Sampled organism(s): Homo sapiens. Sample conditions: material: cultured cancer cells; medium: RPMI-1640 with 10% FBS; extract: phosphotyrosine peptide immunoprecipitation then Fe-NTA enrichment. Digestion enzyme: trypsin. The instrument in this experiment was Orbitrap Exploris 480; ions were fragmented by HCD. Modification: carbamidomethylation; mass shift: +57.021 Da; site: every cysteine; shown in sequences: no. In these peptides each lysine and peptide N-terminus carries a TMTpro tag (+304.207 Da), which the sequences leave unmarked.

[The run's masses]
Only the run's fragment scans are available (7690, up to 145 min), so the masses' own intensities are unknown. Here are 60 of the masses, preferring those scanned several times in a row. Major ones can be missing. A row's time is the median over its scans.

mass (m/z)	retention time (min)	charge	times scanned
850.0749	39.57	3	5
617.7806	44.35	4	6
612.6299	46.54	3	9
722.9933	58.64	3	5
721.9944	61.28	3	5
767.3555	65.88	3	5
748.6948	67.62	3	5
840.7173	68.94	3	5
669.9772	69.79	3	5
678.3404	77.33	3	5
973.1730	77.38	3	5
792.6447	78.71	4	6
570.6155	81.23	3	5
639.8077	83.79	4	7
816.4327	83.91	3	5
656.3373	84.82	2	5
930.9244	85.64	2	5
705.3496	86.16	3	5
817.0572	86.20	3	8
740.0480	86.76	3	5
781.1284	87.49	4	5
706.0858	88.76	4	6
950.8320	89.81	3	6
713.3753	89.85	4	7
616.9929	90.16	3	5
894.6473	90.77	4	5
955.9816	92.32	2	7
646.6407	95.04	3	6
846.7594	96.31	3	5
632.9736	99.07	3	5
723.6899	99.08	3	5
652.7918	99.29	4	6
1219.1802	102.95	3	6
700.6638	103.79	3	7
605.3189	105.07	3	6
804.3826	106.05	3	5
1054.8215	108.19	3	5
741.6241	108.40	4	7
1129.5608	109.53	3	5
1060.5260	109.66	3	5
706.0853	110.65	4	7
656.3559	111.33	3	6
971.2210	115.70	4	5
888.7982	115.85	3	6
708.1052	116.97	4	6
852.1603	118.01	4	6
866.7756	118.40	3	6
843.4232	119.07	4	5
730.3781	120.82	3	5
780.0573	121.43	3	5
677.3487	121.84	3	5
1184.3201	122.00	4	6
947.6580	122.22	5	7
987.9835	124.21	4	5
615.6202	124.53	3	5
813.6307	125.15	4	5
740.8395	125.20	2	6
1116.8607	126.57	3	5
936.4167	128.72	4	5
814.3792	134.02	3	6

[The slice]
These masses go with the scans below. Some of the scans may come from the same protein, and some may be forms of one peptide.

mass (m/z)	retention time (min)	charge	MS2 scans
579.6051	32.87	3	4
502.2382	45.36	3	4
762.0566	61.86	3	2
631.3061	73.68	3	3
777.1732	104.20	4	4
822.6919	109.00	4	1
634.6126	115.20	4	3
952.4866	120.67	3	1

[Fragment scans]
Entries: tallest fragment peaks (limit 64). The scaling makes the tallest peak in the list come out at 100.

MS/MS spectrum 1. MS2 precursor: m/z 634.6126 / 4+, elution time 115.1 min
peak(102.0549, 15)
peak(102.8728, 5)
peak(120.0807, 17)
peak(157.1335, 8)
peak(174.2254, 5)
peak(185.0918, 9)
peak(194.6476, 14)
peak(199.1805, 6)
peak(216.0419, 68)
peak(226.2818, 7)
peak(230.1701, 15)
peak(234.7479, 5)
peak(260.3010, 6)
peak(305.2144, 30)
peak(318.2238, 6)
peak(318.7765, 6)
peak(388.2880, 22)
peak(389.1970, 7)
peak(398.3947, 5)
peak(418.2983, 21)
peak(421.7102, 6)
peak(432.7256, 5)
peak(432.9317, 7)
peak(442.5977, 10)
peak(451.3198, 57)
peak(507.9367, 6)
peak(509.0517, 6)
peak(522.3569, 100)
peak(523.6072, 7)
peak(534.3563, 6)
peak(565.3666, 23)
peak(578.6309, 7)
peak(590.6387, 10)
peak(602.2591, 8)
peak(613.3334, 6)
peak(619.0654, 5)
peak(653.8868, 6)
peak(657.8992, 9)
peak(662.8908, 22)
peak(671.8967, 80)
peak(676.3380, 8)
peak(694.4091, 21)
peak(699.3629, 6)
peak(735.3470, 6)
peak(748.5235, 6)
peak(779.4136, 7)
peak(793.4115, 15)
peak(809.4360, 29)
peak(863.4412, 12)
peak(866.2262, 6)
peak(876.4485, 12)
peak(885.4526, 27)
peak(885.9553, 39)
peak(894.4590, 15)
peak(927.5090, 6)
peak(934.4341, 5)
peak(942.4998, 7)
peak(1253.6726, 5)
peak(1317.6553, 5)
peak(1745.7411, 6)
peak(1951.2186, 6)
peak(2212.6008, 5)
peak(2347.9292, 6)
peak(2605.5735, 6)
Ion assignments:
mz,ion
451.3198,y1
522.3569,y2
318.2238,y3++
748.5235,y4
418.2983,b1
565.3666,b2
694.4091,b3
809.4360,b4
671.8967,b6++
793.4115,b7++
894.4590,b9++
662.8908,b6-H2O++
885.4526,b9-H2O++
534.3563,internal TK
676.3380,internal KY[Phospho]
102.0549,imm E
120.0807,imm F
216.0419,imm Y(ph)
305.2144,whole tag
885.9553,b9-H2O++ isotope
Possible peptides:
1. LFEDTKY[Phospho]TTLIAK - almost certain, 98%
From: Testin (TES, Q9UGI8)

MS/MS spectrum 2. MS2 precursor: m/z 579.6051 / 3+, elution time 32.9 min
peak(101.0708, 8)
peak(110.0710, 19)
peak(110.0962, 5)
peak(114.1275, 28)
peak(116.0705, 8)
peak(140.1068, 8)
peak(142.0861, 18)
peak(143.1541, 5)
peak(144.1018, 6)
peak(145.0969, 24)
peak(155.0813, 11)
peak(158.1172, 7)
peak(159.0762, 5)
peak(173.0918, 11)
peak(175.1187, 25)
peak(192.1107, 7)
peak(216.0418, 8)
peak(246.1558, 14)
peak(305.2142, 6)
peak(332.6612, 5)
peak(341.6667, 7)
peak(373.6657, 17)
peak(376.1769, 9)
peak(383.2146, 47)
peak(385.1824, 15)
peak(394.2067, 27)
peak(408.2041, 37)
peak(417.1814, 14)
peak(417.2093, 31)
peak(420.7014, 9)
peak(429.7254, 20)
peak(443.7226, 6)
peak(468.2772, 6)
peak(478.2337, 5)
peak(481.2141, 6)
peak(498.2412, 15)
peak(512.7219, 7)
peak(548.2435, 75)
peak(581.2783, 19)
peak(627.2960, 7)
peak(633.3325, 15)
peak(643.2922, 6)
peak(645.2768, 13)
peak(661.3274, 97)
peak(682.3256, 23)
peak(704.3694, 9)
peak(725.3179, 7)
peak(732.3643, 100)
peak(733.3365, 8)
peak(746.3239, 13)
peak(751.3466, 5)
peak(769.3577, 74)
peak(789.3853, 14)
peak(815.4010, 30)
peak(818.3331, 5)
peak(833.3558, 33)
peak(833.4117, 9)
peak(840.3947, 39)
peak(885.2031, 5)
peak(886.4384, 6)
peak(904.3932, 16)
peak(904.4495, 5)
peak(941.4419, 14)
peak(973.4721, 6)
Ion assignments:
mz,ion
175.1187,y1
246.1558,y2
383.2146,y3
192.1107,y3++
498.2412,y4
645.2768,y5
746.3239,y6
373.6657,y6++
833.3558,y7
417.1814,y7++
904.3932,y8
548.2435,b1
661.3274,b2
732.3643,b3
833.4117,b4
904.4495,b5
481.2141,y4-NH3
581.2783,y5-CH4SO
682.3256,y6-CH4SO
341.6667,y6-CH4SO++
769.3577,y7-CH4SO
385.1824,y7-CH4SO++
840.3947,y8-CH4SO
941.4419,y9-CH4SO
815.4010,b4-H2O
886.4384,b5-H2O
973.4721,b6-H2O
633.3325,a2
704.3694,a3
145.0969,internal AT-CO
155.0813,internal AT-H2O
159.0762,internal AS
173.0918,internal AT
110.0710,imm H
216.0418,imm Y(ph)
305.2142,whole tag
Possible peptides:
1. Y[Phospho]LATASTM[Oxidation]DHAR - almost certain, 99%
From: Myelin basic protein (MBP, P02686)

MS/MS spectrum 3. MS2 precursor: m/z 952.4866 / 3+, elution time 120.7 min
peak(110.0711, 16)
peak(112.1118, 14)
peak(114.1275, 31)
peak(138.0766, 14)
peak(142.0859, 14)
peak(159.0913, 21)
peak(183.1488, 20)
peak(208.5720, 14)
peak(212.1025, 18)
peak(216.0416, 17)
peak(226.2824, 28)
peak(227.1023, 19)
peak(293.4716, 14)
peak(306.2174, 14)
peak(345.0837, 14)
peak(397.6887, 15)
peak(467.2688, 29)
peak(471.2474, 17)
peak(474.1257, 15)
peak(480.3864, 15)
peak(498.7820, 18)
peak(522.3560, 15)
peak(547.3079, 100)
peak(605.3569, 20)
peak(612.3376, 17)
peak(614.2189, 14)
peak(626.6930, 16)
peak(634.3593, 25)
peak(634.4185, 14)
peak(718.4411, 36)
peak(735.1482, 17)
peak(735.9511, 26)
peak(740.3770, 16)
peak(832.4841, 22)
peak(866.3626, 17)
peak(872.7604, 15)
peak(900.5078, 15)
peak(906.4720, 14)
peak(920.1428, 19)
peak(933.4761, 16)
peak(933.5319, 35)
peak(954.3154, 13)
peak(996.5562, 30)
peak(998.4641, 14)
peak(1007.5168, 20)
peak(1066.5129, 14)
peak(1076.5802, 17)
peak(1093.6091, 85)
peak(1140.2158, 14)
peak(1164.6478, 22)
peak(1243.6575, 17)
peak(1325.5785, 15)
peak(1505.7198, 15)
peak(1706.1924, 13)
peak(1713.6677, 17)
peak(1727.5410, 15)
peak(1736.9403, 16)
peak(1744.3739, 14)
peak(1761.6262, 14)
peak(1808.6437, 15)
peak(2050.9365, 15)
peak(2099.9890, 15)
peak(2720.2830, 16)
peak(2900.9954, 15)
Ion assignments:
mz,ion
996.5562,y9
498.7820,y9++
1093.6091,y10
547.3079,y10++
1164.6478,y11
605.3569,b3
718.4411,b4
832.4841,b5
933.5319,b6
1505.7198,b10
1076.5802,y10-NH3
474.1257,internal TY[Phospho]E
159.0913,imm W
216.0416,imm Y(ph)
Possible peptides:
1. NVSINTVTY[Phospho]EWAPPVQNQALAR - highly likely, 85%
2. none of these - less likely, 15%
From: Testin (TES, Q9UGI8)

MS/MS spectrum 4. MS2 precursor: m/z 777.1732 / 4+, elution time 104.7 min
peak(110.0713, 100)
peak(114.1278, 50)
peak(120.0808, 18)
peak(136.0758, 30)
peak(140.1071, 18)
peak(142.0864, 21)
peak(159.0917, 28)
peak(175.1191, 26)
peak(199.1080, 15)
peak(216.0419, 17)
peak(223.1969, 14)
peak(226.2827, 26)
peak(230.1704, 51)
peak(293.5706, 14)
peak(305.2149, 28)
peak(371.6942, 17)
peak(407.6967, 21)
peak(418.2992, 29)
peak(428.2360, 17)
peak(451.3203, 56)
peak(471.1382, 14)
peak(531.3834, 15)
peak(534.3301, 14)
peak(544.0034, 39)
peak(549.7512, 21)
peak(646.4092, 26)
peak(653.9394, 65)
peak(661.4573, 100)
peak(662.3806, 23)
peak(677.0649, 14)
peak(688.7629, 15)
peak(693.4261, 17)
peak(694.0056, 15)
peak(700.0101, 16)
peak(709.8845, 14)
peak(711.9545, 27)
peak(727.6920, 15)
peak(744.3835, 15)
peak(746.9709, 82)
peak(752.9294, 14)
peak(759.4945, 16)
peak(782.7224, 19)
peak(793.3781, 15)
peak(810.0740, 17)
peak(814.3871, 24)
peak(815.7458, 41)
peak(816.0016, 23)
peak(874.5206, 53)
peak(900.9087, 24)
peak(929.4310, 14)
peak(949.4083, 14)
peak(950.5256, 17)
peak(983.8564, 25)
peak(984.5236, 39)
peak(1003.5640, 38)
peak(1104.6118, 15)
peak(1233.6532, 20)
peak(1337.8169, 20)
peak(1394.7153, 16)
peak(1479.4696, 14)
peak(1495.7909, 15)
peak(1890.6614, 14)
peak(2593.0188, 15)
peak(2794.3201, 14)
Ion assignments:
mz,ion
451.3203,y1
661.4573,y3
653.9394,y7++
746.9709,y9++
544.0034,y10+++
418.2992,b1
531.3834,b2
646.4092,b3
759.4945,b4
874.5206,b5
1003.5640,b6
1104.6118,b7
1233.6532,b8
782.7224,b15+++
815.7458,b16+++
662.3806,internal DGGK
110.0713,imm H
136.0758,imm Y
216.0419,imm Y(ph)
305.2149,whole tag
Possible peptides:
1. LLDIDETEY[Phospho]HADGGKVPIK - almost certain, 99%
From: Receptor tyrosine-protein kinase erbB-2 (ERBB2, P04626)

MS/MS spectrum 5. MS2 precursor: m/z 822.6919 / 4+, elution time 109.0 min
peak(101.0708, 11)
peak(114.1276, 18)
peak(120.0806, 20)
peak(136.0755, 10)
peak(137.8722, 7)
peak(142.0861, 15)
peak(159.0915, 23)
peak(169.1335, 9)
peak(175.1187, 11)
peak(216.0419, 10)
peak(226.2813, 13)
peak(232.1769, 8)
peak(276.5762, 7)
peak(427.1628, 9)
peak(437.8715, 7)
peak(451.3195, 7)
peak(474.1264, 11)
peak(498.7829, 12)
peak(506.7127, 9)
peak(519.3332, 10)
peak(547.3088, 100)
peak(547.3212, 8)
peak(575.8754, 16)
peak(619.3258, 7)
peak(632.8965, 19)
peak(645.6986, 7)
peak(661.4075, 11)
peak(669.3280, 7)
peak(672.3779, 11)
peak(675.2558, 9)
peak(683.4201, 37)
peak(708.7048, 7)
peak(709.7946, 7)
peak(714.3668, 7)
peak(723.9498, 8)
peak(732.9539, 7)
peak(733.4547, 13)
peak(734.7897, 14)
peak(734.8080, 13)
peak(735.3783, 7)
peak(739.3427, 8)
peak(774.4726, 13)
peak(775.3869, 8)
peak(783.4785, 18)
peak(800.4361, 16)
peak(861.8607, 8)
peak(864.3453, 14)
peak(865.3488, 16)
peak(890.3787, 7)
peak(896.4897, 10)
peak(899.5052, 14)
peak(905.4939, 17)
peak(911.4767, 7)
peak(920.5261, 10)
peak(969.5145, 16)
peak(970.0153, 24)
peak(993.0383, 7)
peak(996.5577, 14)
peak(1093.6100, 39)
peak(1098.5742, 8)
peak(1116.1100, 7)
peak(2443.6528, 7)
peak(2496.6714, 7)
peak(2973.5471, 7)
Relative to scan 3, this peptide measures about 432.30 Da heavier. The peaks in common include scan 3's y9, y9++, y10 and y10++.
Ion assignments:
mz,ion
175.1187,y1
672.3779,y6
800.4361,y7
899.5052,y8
996.5577,y9
498.7829,y9++
1093.6100,y10
547.3088,y10++
519.3332,b4++
575.8754,b5++
632.8965,b6++
683.4201,b7++
732.9539,b8++
783.4785,b9++
969.5145,b11++
723.9498,b8-H2O++
774.4726,b9-H2O++
474.1264,internal TY[Phospho]E
101.0708,imm Q
136.0755,imm Y
159.0915,imm W
216.0419,imm Y(ph)
970.0153,b11++ isotope
Possible peptides:
1. KNVSINTVTY[Phospho]EWAPPVQNQALAR - highly likely, 95%
From: Testin (TES, Q9UGI8)

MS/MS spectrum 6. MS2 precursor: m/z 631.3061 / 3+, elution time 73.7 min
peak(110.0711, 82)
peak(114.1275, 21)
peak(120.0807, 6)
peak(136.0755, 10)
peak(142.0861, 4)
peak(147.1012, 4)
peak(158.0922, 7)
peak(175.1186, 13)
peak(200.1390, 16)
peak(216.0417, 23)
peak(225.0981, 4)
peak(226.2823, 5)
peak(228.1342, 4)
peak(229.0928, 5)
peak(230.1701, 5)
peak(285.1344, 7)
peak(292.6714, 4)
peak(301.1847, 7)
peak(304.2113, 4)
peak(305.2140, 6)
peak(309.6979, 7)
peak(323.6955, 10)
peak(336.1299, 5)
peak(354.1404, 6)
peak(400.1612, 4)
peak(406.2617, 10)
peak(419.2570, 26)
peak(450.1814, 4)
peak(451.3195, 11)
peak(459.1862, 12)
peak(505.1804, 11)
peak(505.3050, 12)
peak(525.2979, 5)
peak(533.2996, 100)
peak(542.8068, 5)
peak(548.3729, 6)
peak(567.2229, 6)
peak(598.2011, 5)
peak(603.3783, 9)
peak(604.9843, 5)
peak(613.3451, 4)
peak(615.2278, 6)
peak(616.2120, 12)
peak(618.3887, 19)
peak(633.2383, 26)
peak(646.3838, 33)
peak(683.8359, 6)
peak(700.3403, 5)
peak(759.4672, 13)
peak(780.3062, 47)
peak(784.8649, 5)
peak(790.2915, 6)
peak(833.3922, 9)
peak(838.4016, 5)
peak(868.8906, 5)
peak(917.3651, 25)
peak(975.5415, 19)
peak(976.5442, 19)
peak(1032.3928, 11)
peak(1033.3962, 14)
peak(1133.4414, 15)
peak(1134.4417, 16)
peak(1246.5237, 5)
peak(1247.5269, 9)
Ion assignments:
mz,ion
175.1186,y1
505.1804,y3
633.2383,y4
780.3062,y5
917.3651,y6
459.1862,y6++
1032.3928,y7
1133.4414,y8
567.2229,y8++
1246.5237,y9
419.2570,b1
533.2996,b2
646.3838,b3
759.4672,b4
975.5415,b6
158.0922,y1-NH3
615.2278,y4-H2O
616.2120,y4-NH3
450.1814,y6-H2O++
505.3050,a2
618.3887,a3
200.1390,internal NI-CO
228.1342,internal NI
285.1344,internal HF
336.1299,internal TDH-H2O
354.1404,internal TDH
400.1612,internal DHF
110.0711,imm H
120.0807,imm F
136.0755,imm Y
216.0417,imm Y(ph)
305.2140,whole tag
976.5442,b6 isotope
1134.4417,y8 isotope
Possible peptides:
1. NNILTDHFQY[Phospho]SR - almost certain, 99%
From: Solute carrier family 35 member E1 (SLC35E1, Q96K37)

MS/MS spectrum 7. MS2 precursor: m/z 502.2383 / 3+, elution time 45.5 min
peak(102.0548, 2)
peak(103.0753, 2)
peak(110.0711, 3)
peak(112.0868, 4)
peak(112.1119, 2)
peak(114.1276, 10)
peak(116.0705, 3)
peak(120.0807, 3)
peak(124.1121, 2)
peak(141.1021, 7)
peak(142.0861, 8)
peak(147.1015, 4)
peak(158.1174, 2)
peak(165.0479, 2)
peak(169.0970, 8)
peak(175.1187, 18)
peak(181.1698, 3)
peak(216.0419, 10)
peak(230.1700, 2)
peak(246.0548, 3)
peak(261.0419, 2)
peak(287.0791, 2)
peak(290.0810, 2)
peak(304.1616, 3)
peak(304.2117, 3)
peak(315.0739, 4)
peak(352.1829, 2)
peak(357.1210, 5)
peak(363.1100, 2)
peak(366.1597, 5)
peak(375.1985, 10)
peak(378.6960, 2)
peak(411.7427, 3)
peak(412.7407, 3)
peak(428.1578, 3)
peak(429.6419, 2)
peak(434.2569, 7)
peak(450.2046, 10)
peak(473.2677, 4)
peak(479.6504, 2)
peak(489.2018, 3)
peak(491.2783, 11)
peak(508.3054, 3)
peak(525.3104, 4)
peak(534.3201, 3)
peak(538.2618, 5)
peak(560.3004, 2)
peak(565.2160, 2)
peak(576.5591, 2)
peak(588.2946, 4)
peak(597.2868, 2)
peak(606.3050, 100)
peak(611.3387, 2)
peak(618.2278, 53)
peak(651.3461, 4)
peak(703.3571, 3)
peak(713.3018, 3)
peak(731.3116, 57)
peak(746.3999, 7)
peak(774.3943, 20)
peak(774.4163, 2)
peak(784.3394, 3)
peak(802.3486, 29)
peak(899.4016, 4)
Ion assignments:
mz,ion
175.1187,y1
304.1616,y2
375.1985,y3
618.2278,y4
731.3116,y5
366.1597,y5++
802.3486,y6
899.4016,y7
450.2046,y7++
434.2569,b1
491.2783,b2
606.3050,b3
703.3571,b4
774.3943,b5
713.3018,y5-H2O
784.3394,y6-H2O
473.2677,b2-H2O
588.2946,b3-H2O
746.3999,a5
141.1021,internal PA-CO
169.0970,internal PA
287.0791,internal Y[Phospho]A-CO
315.0739,internal Y[Phospho]A
357.1210,internal IY[Phospho]
428.1578,internal AIY[Phospho]
102.0548,imm E
112.0868,imm R-NH3
216.0419,imm Y(ph)
Possible peptides:
1. EGDPAIY[Phospho]AER - almost certain, 99%
From: Testin (TES, Q9UGI8)

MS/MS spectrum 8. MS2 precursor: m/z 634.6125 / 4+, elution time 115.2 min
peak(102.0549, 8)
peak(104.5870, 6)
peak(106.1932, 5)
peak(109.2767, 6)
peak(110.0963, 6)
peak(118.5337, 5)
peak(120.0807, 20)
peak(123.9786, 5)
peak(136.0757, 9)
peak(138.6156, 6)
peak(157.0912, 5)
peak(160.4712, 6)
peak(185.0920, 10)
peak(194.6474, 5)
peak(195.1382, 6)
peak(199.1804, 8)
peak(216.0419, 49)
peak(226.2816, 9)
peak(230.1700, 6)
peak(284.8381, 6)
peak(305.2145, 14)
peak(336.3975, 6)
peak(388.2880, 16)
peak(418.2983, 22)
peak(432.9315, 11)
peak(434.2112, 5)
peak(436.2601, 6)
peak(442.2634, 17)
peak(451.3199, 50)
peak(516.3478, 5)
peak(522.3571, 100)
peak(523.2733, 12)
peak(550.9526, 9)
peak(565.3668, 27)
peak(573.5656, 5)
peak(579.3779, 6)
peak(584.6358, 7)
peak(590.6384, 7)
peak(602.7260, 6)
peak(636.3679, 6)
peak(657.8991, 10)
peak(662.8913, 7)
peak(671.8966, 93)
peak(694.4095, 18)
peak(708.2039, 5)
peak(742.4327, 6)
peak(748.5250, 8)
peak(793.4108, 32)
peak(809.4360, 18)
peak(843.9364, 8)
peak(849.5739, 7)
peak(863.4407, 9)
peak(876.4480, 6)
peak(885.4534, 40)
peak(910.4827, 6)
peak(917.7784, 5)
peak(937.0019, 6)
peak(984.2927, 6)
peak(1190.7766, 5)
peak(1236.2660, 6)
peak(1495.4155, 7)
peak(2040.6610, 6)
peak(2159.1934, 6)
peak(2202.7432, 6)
The same precursor as scan 1 and at about the same time. The peaks in common include that scan's b2, b3, b4, b6++, b7++, y1, y2 and y4.
Ion assignments:
mz,ion
451.3199,y1
522.3571,y2
748.5250,y4
849.5739,y5
418.2983,b1
565.3668,b2
694.4095,b3
809.4360,b4
910.4827,b5
671.8966,b6++
793.4108,b7++
843.9364,b8++
662.8913,b6-H2O++
885.4534,b9-H2O++
102.0549,imm E
120.0807,imm F
136.0757,imm Y
216.0419,imm Y(ph)
305.2145,whole tag
Possible peptides:
1. LFEDTKY[Phospho]TTLIAK - almost certain, 99%
From: Testin (TES, Q9UGI8)

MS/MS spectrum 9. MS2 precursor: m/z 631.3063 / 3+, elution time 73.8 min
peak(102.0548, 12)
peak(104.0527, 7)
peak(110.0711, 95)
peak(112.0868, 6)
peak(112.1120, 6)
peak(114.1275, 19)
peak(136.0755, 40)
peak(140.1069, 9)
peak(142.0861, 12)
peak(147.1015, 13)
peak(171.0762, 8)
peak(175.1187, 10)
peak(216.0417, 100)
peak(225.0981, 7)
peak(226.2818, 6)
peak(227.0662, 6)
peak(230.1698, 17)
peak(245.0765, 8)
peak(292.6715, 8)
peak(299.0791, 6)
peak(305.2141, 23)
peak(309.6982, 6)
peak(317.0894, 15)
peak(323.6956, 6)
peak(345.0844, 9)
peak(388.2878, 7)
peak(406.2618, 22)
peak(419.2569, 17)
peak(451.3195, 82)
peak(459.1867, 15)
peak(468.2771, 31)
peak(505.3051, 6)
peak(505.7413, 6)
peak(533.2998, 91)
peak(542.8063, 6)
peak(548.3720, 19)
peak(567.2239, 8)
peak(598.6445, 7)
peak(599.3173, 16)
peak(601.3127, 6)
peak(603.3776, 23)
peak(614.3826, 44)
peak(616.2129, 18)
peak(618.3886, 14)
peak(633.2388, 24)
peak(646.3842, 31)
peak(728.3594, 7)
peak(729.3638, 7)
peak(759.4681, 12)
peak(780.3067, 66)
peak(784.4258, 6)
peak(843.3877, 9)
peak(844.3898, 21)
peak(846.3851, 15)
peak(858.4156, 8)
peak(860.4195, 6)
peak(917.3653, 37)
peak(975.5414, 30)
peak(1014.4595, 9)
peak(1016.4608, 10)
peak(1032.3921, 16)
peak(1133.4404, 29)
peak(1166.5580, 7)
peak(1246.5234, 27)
The same precursor as scan 6 and at about the same time. Shared peaks include that scan's y4, y5, y6, y6++, y7, y8, y8++ and y9.
Ion assignments:
mz,ion
175.1187,y1
633.2388,y4
780.3067,y5
917.3653,y6
459.1867,y6++
1032.3921,y7
1133.4404,y8
567.2239,y8++
1246.5234,y9
419.2569,b1
533.2998,b2
646.3842,b3
759.4681,b4
975.5414,b6
616.2129,y4-NH3
505.3051,a2
618.3886,a3
598.6445,parent-H3PO4+++
110.0711,imm H
112.0868,imm R-NH3
136.0755,imm Y
216.0417,imm Y(ph)
305.2141,whole tag
Possible peptides:
1. NNILTDHFQY[Phospho]SR - almost certain, 99%
From: Solute carrier family 35 member E1 (SLC35E1, Q96K37)

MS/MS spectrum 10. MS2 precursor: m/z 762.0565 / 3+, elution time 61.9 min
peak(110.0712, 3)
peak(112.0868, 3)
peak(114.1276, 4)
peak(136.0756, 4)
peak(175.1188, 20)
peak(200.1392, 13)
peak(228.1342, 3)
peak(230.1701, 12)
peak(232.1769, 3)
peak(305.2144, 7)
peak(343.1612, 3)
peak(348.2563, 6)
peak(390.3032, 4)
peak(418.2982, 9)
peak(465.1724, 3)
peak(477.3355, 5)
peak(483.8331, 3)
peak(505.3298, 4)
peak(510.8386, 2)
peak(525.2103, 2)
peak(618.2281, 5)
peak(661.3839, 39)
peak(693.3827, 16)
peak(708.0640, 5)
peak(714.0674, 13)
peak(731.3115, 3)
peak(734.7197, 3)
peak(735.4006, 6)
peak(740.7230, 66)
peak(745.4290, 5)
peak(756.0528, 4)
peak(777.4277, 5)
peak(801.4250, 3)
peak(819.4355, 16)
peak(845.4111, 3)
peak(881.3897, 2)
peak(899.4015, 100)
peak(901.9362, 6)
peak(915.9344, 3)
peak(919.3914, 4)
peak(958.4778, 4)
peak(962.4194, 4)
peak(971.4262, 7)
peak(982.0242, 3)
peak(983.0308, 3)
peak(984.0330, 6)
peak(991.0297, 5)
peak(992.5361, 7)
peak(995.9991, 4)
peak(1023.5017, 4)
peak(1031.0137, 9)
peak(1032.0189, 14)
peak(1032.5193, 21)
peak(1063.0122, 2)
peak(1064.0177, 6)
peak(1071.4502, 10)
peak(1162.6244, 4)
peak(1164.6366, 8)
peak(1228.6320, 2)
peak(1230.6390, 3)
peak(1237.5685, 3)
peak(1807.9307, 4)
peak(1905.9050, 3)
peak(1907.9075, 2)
Against scan 7, this peptide measures about 779.45 Da heavier. Shared peaks include that scan's y1, y4, y5 and y7.
Ion assignments:
mz,ion
175.1188,y1
618.2281,y4
731.3115,y5
899.4015,y7
1071.4502,y9
418.2982,b1
505.3298,b2
693.3827,b7++
777.4277,b9++
881.3897,y7-H2O
390.3032,a1
477.3355,a2
740.7230,parent-CH4SO+++
756.0528,parent-H2O+++
525.2103,internal PAIY[Phospho]
112.0868,imm R-NH3
136.0756,imm Y
305.2144,whole tag
Possible peptides:
1. LSM[Oxidation]KEGDPAIY[Phospho]AER - almost certain, 99%
From: Testin (TES, Q9UGI8)

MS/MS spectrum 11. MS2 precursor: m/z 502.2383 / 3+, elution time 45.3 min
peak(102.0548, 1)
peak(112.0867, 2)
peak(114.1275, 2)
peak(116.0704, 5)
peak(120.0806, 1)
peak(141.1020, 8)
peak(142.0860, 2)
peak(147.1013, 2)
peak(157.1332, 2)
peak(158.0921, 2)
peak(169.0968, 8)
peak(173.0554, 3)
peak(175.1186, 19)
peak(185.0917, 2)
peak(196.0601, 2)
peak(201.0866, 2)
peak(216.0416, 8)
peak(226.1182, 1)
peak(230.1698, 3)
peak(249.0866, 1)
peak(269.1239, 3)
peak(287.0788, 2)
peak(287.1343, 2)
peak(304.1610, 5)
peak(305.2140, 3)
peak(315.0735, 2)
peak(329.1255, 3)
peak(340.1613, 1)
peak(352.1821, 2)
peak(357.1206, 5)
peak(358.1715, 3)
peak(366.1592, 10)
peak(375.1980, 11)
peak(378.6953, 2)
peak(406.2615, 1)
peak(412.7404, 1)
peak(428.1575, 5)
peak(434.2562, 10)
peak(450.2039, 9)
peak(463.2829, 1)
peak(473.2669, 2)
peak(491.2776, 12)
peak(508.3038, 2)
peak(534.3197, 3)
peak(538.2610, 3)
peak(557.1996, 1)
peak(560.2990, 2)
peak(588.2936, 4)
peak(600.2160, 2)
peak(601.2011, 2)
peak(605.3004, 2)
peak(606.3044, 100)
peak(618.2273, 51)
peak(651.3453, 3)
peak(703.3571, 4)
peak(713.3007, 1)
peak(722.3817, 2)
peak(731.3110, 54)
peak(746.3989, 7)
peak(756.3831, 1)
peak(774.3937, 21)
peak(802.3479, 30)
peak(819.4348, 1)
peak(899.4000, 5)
The same precursor as scan 7 and at about the same time. Shared peaks include that scan's y2, y3, y4, y5, y5++, y6, y7 and y7++.
Ion assignments:
mz,ion
175.1186,y1
304.1610,y2
375.1980,y3
618.2273,y4
731.3110,y5
366.1592,y5++
802.3479,y6
899.4000,y7
450.2039,y7++
434.2562,b1
491.2776,b2
606.3044,b3
703.3571,b4
774.3937,b5
158.0921,y1-NH3
287.1343,y2-NH3
358.1715,y3-NH3
600.2160,y4-H2O
601.2011,y4-NH3
713.3007,y5-H2O
473.2669,b2-H2O
588.2936,b3-H2O
756.3831,b5-H2O
406.2615,a1
463.2829,a2
746.3989,a5
141.1020,internal PA-CO
169.0968,internal PA
173.0554,internal GD
201.0866,internal AE
287.0788,internal Y[Phospho]A-CO
315.0735,internal Y[Phospho]A
329.1255,internal IY[Phospho]-CO
357.1206,internal IY[Phospho]
428.1575,internal AIY[Phospho]
557.1996,internal IY[Phospho]AE
102.0548,imm E
112.0867,imm R-NH3
216.0416,imm Y(ph)
305.2140,whole tag
Possible peptides:
1. EGDPAIY[Phospho]AER - almost certain, 99%
From: Testin (TES, Q9UGI8)

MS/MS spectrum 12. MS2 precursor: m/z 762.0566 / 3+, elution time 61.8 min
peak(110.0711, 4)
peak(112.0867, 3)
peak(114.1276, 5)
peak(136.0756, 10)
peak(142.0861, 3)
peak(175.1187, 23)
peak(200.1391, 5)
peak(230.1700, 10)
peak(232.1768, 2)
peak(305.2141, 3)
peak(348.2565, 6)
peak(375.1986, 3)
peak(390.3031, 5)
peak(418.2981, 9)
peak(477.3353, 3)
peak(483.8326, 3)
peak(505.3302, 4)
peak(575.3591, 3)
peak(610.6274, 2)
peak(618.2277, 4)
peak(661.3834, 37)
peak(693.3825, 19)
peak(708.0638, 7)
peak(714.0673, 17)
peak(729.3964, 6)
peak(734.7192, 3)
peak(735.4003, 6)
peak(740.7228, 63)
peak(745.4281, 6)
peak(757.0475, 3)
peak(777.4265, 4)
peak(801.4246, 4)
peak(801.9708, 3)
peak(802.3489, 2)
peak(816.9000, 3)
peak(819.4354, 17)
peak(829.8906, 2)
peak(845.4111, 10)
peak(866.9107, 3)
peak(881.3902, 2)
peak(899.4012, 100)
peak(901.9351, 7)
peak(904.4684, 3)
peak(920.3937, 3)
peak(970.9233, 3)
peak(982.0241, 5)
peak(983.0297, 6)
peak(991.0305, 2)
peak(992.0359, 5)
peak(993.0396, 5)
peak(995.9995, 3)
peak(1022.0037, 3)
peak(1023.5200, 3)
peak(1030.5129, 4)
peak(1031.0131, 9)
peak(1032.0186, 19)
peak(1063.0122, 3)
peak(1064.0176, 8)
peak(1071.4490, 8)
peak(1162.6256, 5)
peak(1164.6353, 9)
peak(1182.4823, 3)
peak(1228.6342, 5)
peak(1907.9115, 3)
Same precursor as scan 10 and at about the same time. Shared peaks include that scan's b1, b2, b7++, b9++, y1, y4, y7 and y9.
Ion assignments:
mz,ion
175.1187,y1
375.1986,y3
618.2277,y4
802.3489,y6
899.4012,y7
1071.4490,y9
816.9000,y11++
418.2981,b1
505.3302,b2
693.3825,b7++
777.4265,b9++
881.3902,y7-H2O
1182.4823,y10-H2O
390.3031,a1
477.3353,a2
729.3964,parent-H3PO4+++
740.7228,parent-CH4SO+++
112.0867,imm R-NH3
136.0756,imm Y
305.2141,whole tag
Possible peptides:
1. LSM[Oxidation]KEGDPAIY[Phospho]AER - almost certain, 99%
From: Testin (TES, Q9UGI8)

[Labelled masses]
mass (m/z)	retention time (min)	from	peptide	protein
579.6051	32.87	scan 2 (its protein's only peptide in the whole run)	Y[Phospho]LATASTM[Oxidation]DHAR	MBP (rests on one peptide)
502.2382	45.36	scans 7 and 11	EGDPAIY[Phospho]AER	TES
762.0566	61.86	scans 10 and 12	LSM[Oxidation]KEGDPAIY[Phospho]AER	TES
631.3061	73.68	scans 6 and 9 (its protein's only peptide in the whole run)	NNILTDHFQY[Phospho]SR	SLC35E1 (rests on one peptide)
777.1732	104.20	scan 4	LLDIDETEY[Phospho]HADGGKVPIK	ERBB2
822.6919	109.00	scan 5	KNVSINTVTY[Phospho]EWAPPVQNQALAR	TES
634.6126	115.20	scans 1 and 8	LFEDTKY[Phospho]TTLIAK	TES
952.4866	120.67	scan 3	NVSINTVTY[Phospho]EWAPPVQNQALAR	TES

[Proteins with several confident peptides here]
- Scans 1, 3, 5, 7, 8, 10, 11 and 12: 5 peptides of Testin (TES, Q9UGI8). These scans cover residues 66-78, 102-124 and 241-254 of its 421 residues.